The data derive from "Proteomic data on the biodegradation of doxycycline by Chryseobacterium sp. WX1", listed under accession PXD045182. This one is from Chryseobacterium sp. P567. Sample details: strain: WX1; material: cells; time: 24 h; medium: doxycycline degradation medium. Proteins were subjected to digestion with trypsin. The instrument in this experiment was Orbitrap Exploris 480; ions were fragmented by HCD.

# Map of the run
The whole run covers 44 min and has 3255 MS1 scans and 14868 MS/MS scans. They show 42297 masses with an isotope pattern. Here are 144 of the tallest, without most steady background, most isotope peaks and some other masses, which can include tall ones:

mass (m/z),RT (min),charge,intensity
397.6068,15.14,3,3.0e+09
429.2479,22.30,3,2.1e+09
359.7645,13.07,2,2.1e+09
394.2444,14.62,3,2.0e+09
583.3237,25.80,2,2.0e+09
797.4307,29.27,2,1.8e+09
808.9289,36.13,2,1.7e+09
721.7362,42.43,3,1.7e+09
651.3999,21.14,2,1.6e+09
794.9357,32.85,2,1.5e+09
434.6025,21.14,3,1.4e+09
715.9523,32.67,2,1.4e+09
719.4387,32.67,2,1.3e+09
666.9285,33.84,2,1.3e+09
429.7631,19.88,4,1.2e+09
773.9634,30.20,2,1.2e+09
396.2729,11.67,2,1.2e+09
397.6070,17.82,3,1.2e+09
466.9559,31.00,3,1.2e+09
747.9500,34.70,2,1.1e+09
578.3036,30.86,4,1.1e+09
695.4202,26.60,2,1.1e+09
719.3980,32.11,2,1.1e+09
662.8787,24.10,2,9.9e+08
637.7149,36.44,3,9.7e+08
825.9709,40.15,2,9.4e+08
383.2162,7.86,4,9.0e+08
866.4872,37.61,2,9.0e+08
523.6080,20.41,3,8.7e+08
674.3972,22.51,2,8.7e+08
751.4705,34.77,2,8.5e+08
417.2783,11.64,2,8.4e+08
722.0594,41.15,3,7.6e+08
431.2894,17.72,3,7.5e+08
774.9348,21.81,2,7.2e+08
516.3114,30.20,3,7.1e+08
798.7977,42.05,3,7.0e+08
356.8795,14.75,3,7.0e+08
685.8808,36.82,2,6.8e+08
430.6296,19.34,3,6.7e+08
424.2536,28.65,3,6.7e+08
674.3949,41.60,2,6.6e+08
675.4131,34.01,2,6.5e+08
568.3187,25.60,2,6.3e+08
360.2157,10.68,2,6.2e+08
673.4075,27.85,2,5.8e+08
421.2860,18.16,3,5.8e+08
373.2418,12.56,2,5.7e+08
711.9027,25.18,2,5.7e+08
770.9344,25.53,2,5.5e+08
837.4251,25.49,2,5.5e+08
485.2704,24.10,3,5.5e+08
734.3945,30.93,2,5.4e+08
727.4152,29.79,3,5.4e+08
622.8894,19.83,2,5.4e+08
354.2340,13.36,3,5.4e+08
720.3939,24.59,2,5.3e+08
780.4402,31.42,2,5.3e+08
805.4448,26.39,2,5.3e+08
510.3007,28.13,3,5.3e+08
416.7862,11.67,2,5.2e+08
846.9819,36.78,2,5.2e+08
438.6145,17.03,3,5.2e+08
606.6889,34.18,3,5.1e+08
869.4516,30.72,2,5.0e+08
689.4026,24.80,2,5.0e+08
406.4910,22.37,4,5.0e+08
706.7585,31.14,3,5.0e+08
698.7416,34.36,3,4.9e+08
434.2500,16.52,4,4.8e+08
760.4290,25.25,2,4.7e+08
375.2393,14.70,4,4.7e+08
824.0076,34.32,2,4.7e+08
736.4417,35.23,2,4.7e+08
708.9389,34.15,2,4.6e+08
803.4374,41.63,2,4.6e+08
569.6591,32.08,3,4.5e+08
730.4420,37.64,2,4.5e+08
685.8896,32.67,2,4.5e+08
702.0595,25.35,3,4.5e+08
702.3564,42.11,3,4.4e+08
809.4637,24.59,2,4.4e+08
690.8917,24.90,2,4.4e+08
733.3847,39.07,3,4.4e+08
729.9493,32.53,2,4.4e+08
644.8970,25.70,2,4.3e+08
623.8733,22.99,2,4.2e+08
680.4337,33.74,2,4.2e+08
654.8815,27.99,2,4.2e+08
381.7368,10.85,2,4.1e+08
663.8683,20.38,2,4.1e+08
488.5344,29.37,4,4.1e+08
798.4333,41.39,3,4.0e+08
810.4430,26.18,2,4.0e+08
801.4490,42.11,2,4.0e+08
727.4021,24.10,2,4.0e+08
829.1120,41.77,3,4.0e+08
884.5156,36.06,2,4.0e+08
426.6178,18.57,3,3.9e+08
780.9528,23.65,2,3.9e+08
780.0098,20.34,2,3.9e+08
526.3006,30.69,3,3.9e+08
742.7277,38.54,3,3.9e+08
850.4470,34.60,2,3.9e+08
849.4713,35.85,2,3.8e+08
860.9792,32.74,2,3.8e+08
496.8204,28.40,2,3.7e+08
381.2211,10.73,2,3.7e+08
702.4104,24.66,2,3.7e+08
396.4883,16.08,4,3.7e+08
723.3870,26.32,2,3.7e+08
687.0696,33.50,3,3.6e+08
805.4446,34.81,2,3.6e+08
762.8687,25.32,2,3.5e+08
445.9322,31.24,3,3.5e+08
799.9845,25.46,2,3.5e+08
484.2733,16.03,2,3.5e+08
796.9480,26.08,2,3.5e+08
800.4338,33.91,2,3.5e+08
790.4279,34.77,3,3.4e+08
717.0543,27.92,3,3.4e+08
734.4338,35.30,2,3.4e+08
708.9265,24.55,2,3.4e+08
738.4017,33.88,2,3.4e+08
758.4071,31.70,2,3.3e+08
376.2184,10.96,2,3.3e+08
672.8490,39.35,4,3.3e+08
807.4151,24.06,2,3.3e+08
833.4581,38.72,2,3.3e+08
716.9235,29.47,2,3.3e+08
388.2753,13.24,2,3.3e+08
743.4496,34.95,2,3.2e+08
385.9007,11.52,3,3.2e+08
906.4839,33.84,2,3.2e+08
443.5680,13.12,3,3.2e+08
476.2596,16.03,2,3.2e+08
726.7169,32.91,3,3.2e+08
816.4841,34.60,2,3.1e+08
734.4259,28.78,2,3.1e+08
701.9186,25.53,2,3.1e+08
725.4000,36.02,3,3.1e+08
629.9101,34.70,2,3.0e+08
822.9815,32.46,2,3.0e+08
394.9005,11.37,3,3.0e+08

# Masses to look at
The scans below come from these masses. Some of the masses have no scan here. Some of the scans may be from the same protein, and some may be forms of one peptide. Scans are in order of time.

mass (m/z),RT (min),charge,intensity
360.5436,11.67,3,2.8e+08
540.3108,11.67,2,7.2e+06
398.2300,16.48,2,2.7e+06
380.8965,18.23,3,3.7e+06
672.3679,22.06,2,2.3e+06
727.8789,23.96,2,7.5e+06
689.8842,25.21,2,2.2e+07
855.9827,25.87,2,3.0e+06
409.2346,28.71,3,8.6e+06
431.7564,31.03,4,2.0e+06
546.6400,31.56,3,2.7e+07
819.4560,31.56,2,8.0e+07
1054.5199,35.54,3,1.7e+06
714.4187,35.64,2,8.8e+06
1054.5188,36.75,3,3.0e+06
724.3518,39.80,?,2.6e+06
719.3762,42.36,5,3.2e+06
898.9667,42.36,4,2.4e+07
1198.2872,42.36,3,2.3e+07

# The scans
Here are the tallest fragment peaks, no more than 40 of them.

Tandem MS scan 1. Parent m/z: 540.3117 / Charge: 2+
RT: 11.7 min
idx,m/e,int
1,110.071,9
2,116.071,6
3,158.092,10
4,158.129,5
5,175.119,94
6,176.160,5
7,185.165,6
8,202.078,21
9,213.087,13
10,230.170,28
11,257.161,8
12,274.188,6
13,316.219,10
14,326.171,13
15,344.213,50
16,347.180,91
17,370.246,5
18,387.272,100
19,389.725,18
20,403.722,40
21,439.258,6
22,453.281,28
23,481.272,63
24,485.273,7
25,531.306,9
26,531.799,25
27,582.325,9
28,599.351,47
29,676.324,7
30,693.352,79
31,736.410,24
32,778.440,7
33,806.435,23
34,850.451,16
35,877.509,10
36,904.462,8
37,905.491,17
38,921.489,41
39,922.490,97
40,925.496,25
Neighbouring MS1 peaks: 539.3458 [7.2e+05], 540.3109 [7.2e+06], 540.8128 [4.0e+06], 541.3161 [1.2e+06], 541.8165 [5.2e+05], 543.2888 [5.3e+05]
Marked peaks:
y3	387.272
y1	175.119
b4²⁺	347.180
b4	693.352
b2	481.272
b1	344.213
y5	599.351
b5²⁺	403.722
cleaved tag	230.170
a2	453.281
parent-NH3²⁺	531.799
y6	736.410
b5	806.435
int PD	213.087
int PDL	326.171
y1-NH3	158.092
a1	316.219
imm. H	110.071
parent-H2O²⁺	531.306
y5-NH3	582.325
y2-NH3	257.161
a5	778.440
b4-NH3	676.324
y4-NH3	485.273
y2	274.188
y3-NH3	370.246
Putative peptide: (+229.16)-NHPDLVR (0.95)
Protein: Fe-S cluster assembly protein SufB (sufB, A0A1Z3W6R6, Chryseobacterium indologenes)

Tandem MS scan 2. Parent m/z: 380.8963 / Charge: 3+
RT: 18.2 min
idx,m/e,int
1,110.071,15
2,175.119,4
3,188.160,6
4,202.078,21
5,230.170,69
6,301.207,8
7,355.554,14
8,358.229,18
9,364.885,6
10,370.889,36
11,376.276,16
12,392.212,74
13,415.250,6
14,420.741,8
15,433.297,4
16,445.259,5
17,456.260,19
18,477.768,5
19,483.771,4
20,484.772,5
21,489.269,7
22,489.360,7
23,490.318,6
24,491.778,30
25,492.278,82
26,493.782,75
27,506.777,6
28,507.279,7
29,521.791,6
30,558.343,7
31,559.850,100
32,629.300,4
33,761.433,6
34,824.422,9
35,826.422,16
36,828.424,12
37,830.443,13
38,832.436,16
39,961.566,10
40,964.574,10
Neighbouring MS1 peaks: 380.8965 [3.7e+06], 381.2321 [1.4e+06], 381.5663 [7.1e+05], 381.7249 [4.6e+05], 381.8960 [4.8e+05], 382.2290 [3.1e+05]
Marked peaks: -
Putative peptide: no reliable match

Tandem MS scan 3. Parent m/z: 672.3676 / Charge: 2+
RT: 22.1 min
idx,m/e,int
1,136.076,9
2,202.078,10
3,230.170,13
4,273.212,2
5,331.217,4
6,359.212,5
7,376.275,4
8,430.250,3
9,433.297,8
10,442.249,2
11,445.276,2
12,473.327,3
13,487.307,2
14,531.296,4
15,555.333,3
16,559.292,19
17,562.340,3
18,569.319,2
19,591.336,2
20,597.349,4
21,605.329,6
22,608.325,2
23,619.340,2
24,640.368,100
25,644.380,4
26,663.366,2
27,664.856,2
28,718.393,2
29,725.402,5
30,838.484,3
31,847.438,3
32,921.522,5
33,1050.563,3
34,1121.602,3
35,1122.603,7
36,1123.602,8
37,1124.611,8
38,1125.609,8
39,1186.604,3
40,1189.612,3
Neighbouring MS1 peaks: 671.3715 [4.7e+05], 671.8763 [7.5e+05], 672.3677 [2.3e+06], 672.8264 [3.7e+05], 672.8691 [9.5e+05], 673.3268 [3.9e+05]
Marked peaks:
parent-CH4SO²⁺	640.368
cleaved tag	230.170
imm. Y	136.076
y2	433.297
b1	359.212
y6-CH4SO	921.522
y4	725.402
y1	376.275
a1	331.217
b3-CH4SO	555.333
y3	562.340
b5-CH4SO	847.438
y5	838.484
b2-CH4SO	442.249
b4-CH4SO	718.393
parent-H2O²⁺	663.366
a3	591.336
Putative peptide: (+229.16)-EM(+15.99)LYEGK(+229.16) (0.99)
Protein: Phosphoribosylaminoimidazole-succinocarboxamide synthase (purC, A0A5R9PVF7, Chryseobacterium indologenes)

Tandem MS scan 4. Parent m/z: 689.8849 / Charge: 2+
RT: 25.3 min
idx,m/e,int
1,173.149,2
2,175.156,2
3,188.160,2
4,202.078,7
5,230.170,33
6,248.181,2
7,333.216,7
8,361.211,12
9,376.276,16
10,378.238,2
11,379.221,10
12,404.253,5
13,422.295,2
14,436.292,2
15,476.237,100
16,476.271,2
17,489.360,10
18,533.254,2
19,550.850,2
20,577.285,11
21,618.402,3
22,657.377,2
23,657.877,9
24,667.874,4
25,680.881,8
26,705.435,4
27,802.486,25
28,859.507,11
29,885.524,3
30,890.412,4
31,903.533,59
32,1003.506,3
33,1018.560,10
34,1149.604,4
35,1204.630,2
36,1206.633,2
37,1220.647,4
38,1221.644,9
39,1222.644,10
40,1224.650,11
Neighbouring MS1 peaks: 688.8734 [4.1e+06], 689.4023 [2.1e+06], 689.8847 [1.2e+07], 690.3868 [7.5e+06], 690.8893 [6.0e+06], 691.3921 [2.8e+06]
Marked peaks:
b2	476.237
y6	903.533
cleaved tag	230.170
y5	802.486
y1	376.276
b1	361.211
b3	577.285
y7	1018.560
y2	489.360
parent-H2O²⁺	680.881
a1	333.216
b6	890.412
y4	705.435
y3	618.402
y6-H2O	885.524
Putative peptide: (+229.16)-MN(+0.98)TPSELK(+229.16) (0.99)
Protein: Glycine cleavage system H protein (gcvH, A0A411DSQ6, Chryseobacterium indologenes)

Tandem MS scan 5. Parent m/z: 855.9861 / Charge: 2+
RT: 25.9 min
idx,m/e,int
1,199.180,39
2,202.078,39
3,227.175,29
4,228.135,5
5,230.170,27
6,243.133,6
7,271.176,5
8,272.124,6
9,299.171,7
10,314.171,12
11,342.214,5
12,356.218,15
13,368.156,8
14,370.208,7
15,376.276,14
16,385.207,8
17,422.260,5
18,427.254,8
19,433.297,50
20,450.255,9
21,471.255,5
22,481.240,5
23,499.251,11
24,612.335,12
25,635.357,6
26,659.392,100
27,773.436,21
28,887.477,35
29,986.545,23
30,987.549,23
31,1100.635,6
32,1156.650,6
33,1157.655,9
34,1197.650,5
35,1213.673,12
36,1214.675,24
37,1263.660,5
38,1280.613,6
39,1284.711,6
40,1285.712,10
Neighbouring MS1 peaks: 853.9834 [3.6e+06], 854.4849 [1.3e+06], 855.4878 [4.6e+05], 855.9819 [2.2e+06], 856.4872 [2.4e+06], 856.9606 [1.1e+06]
Marked peaks:
y4	659.392
y2	433.297
a2	199.180
y6	887.477
b2	227.175
cleaved tag	230.170
y7 13C	987.549
y7	986.545
y5	773.436
b3	356.218
y1	376.276
int IEA	314.171
y10	1213.673
b7	612.335
y11 13C	1285.712
b4	427.254
int IEAA	385.207
int AGGL	299.171
int EAA	272.124
y11	1284.711
int IE	243.133
y9	1156.650
int GGL	228.135
Putative peptide: IIEAAGGLVNNPEGK(+229.16) (0.99)
Protein: NUDIX domain-containing protein (EU348_03555, A0A411DIT4, Chryseobacterium indologenes)

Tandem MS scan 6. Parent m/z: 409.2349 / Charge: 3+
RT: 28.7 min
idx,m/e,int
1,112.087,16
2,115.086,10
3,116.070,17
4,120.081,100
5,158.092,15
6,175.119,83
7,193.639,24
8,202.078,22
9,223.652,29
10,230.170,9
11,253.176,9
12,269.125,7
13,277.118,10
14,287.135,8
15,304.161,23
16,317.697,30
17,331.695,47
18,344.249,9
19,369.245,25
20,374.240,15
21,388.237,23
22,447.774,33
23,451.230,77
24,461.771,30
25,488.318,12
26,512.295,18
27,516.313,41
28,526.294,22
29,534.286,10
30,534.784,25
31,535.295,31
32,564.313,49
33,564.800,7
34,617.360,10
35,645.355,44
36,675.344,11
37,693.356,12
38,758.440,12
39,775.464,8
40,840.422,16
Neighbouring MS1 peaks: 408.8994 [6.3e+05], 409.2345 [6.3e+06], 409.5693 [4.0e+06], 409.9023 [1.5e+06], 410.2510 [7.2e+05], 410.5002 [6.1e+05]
Marked peaks:
imm. F	120.081
y1	175.119
y3	451.230
y4	564.313
b3²⁺	331.695
b3-NH3	645.355
b2-NH3	516.313
b5²⁺	461.771
b1²⁺	193.639
y2	304.161
b4²⁺	388.237
b6²⁺	526.294
imm. R-NH3	112.087
y6	840.422
y1-NH3	158.092
y5	693.356
b4-NH3	758.440
y5-H2O	675.344
int FE	277.118
cleaved tag	230.170
y2-NH3	287.135
b4	775.464
Putative peptide: (+229.16)-RFELFER (0.99)
Protein: Aminotransferase class V-fold PLP-dependent enzyme (EU348_11185, A0A411DU63, Chryseobacterium indologenes)

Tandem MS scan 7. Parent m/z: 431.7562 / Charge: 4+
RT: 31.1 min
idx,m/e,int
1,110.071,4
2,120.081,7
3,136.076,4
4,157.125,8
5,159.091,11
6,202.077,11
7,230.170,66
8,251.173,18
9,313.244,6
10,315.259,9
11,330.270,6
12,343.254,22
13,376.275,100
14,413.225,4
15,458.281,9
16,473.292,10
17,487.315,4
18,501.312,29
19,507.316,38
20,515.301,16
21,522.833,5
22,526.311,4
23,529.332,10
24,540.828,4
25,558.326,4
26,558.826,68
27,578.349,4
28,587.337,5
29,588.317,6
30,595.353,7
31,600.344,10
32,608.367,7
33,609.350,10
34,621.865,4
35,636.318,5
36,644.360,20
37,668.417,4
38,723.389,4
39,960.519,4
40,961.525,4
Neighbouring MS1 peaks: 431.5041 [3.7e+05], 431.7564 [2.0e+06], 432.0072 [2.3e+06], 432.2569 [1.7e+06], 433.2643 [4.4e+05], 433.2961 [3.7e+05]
Marked peaks:
y1	376.275
b5²⁺	558.826
cleaved tag	230.170
y2	507.316
b4²⁺	501.312
b1	343.254
b3	644.360
imm. W	159.091
b2	529.332
b6²⁺	609.350
b6-H2O²⁺	600.344
int DK(+229.16)	473.292
a1	315.259
y3	608.367
int DK(+229.16)D	588.317
y5²⁺	540.828
y4	723.389
Putative peptide: (+229.16)-LWDK(+229.16)DTMK(+229.16) (0.99)
Protein: Phosphoribosylaminoimidazole-succinocarboxamide synthase (purC, A0A5R9PVF7, Chryseobacterium indologenes)

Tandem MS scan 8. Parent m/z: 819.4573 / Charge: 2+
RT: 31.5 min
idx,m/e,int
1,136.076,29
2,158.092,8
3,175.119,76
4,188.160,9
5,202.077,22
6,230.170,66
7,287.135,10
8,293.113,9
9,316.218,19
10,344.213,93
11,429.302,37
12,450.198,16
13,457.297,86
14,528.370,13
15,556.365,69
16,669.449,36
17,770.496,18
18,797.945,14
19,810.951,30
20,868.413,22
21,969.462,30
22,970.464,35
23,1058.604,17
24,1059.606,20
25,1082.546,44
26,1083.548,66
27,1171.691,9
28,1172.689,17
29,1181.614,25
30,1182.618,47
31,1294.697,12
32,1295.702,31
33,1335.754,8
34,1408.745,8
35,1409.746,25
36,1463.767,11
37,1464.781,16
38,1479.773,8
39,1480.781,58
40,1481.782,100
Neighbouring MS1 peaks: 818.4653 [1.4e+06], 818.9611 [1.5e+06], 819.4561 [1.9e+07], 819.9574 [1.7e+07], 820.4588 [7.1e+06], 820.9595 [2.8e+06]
Marked peaks:
b1	344.213
b2	457.297
y1	175.119
b3	556.365
cleaved tag	230.170
y10	1082.546
a2	429.302
b4	669.449
y9 13C	970.464
y9	969.462
imm. Y	136.076
y11	1181.614
y8	868.413
b9 13C	1059.606
a1	316.218
b5	770.496
b9	1058.604
y3-NH3	450.198
a3	528.370
y12	1294.697
y2-NH3	287.135
b10	1171.691
int YE	293.113
y1-NH3	158.092
Putative peptide: (+229.16)-NLVLTGSSGLYER (0.99)
Protein: Alpha/beta hydrolase (EU348_19625, A0A411DSD0, Chryseobacterium indologenes)

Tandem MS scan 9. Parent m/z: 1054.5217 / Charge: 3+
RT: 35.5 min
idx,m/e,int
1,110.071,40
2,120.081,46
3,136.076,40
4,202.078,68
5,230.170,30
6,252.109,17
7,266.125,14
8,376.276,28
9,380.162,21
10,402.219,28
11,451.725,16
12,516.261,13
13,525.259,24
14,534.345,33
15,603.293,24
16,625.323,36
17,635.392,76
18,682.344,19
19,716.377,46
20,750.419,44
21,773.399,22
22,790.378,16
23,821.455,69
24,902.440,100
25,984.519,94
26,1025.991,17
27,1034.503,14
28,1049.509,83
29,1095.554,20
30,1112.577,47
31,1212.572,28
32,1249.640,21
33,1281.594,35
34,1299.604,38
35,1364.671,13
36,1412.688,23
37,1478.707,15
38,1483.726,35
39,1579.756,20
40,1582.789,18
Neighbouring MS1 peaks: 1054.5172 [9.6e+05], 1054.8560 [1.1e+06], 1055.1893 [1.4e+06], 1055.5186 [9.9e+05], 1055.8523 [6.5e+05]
Marked peaks:
b7	902.440
y7	984.519
b8	1049.509
y4	635.392
y6	821.455
y8	1112.577
imm. F	120.081
b5	716.377
y5	750.419
imm. H	110.071
imm. Y	136.076
b10	1299.604
y9²⁺	625.323
b12	1483.726
b10-H2O	1281.594
y3	534.345
cleaved tag	230.170
y1	376.276
b9	1212.572
b2	402.219
b4	603.293
b11	1412.688
b6	773.399
y9	1249.640
y8-NH3	1095.554
y12	1579.756
b13	1582.789
y12²⁺	790.378
y11	1478.707
int HQ	266.125
y10	1364.671
b3	516.261
Putative peptide: (+229.16)-GDNSIGEFYSIAVTNN(+0.98)HQYADTGTK(+229.16) (0.60); or (+229.16)-GDNSIGEFYSIAVTN(+0.98)NHQYADTGTK(+229.16) (0.40)
Same sequence; the site is what is uncertain.
Protein: Fe-S cluster assembly protein SufB (sufB, A0A1Z3W6R6, Chryseobacterium indologenes)

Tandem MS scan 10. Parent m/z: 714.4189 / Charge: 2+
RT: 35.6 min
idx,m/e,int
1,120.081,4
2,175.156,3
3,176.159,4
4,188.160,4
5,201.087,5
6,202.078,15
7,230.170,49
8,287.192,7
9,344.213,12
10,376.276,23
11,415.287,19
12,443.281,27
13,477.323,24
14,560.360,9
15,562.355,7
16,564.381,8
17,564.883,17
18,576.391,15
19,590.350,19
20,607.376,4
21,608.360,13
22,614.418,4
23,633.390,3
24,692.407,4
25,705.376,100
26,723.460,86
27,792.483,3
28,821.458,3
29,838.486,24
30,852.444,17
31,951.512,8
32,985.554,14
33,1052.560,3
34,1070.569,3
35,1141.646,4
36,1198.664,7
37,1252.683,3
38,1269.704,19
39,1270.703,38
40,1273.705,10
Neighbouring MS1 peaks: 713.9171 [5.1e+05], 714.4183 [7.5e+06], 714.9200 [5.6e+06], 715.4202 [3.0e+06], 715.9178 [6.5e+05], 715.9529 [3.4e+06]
Marked peaks:
b5	705.376
y4	723.460
cleaved tag	230.170
b3	443.281
y2	477.323
y5	838.486
y1	376.276
b4	590.350
a3	415.287
b6	852.444
y3	576.391
y6	985.554
b2	344.213
b7	951.512
b1	287.192
a4	562.355
imm. F	120.081
y8	1141.646
b8	1052.560
y5-NH3	821.458
Putative peptide: (+229.16)-GGVFN(+0.98)FVTK(+229.16) (0.99)
Protein: Fe-S cluster assembly protein SufB (sufB, A0A1Z3W6R6, Chryseobacterium indologenes)

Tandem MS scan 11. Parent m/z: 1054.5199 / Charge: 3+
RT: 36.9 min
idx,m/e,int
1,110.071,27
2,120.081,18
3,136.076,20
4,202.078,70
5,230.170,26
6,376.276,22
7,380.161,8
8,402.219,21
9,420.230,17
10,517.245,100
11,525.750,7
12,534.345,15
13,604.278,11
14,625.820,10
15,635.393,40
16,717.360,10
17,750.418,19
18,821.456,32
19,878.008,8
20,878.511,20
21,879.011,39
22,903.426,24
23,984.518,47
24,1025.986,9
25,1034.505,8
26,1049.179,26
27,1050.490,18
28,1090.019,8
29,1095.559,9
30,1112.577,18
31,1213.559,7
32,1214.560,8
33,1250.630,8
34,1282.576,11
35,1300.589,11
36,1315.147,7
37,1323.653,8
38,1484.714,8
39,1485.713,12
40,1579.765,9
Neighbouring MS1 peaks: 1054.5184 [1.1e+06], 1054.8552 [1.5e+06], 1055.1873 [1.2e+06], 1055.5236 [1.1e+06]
Marked peaks:
b3	517.245
y7	984.518
y4	635.393
y6	821.456
imm. H	110.071
cleaved tag	230.170
b7	903.426
y1	376.276
b2	402.219
imm. Y	136.076
y5	750.418
y8	1112.577
imm. F	120.081
b8	1050.490
y3	534.345
b12 13C	1485.713
b10	1300.589
b10-H2O	1282.576
b4	604.278
b5	717.360
y8-NH3	1095.559
b12	1484.714
b9 13C	1214.560
b9	1213.559
Putative peptide: (+229.16)-GDN(+0.98)SIGEFYSIAVTNNHQYADTGTK(+229.16) (0.99)
Protein: Fe-S cluster assembly protein SufB (sufB, A0A1Z3W6R6, Chryseobacterium indologenes)

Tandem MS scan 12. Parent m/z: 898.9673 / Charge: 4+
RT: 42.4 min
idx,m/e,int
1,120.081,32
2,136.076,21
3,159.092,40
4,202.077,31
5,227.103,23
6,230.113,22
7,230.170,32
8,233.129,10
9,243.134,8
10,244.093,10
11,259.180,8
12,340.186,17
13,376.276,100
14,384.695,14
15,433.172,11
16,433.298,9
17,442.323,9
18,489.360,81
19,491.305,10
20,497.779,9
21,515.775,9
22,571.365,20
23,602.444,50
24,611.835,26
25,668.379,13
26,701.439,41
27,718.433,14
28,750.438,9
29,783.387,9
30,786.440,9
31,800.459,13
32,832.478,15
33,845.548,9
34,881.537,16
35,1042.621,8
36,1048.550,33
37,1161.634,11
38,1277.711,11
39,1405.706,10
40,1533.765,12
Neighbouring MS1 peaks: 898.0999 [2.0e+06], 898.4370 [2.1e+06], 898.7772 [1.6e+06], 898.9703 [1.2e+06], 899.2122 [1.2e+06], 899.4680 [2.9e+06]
Marked peaks:
y1	376.276
y2	489.360
y3	602.444
imm. W	159.092
b7	1048.550
imm. F	120.081
cleaved tag	230.170
int PE	227.103
imm. Y	136.076
b3	571.365
int PEL	340.186
b5	832.478
b4	718.433
b11	1533.765
b8	1161.634
y9	1277.711
int DPYG	433.172
b10	1405.706
int DQ	244.093
y5	845.548
b2	442.323
int IE	243.134
Putative peptide: (+229.16)-VIEFNSELEDQPELLNTDPYGDGWIIK(+229.16) (0.99)
Protein: Glycine cleavage system H protein (gcvH, A0A411DSQ6, Chryseobacterium indologenes)

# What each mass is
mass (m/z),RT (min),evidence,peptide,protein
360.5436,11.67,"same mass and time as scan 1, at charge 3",(+229.16)-NHPDLVR,sufB
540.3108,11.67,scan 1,(+229.16)-NHPDLVR,sufB
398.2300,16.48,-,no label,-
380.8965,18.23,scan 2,no label,-
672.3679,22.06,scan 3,(+229.16)-EM(+15.99)LYEGK(+229.16),purC
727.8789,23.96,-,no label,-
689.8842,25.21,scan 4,(+229.16)-MN(+0.98)TPSELK(+229.16),gcvH
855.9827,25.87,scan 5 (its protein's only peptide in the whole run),IIEAAGGLVNNPEGK(+229.16),NUDIX domain-containing protein (A0A411DIT4) (rests on one peptide)
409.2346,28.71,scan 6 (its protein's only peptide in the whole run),(+229.16)-RFELFER,Aminotransferase class V-fold PLP-dependent enzyme (A0A411DU63) (rests on one peptide)
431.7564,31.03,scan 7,(+229.16)-LWDK(+229.16)DTMK(+229.16),purC
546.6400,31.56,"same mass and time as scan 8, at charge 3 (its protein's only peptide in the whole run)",(+229.16)-NLVLTGSSGLYER,Alpha/beta hydrolase (A0A411DSD0) (rests on one peptide)
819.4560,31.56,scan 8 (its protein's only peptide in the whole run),(+229.16)-NLVLTGSSGLYER,Alpha/beta hydrolase (A0A411DSD0) (rests on one peptide)
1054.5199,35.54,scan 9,(+229.16)-GDNSIGEFYSIAVTNN(+0.98)HQYADTGTK(+229.16) (site uncertain),sufB
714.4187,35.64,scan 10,(+229.16)-GGVFN(+0.98)FVTK(+229.16),sufB
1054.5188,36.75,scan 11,(+229.16)-GDN(+0.98)SIGEFYSIAVTNNHQYADTGTK(+229.16),sufB
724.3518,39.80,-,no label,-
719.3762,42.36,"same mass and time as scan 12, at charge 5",(+229.16)-VIEFNSELEDQPELLNTDPYGDGWIIK(+229.16),gcvH
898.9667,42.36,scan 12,(+229.16)-VIEFNSELEDQPELLNTDPYGDGWIIK(+229.16),gcvH
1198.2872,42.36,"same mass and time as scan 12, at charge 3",(+229.16)-VIEFNSELEDQPELLNTDPYGDGWIIK(+229.16),gcvH

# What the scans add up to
- Scans 1, 9, 10 and 11: 3 peptides of Fe-S cluster assembly protein SufB (sufB, A0A1Z3W6R6, Chryseobacterium indologenes). These scans cover residues 162-168, 283-291 and 323-347 of its 482 residues.
- Scans 3 and 7: 2 peptides of Phosphoribosylaminoimidazole-succinocarboxamide synthase (purC, A0A5R9PVF7, Chryseobacterium indologenes). These scans cover residues 6-12 and 202-209 of its 240 residues.
- Scans 4 and 12: 2 peptides of Glycine cleavage system H protein (gcvH, A0A411DSQ6, Chryseobacterium indologenes). These scans cover residues 1-8 and 76-102 of its 125 residues.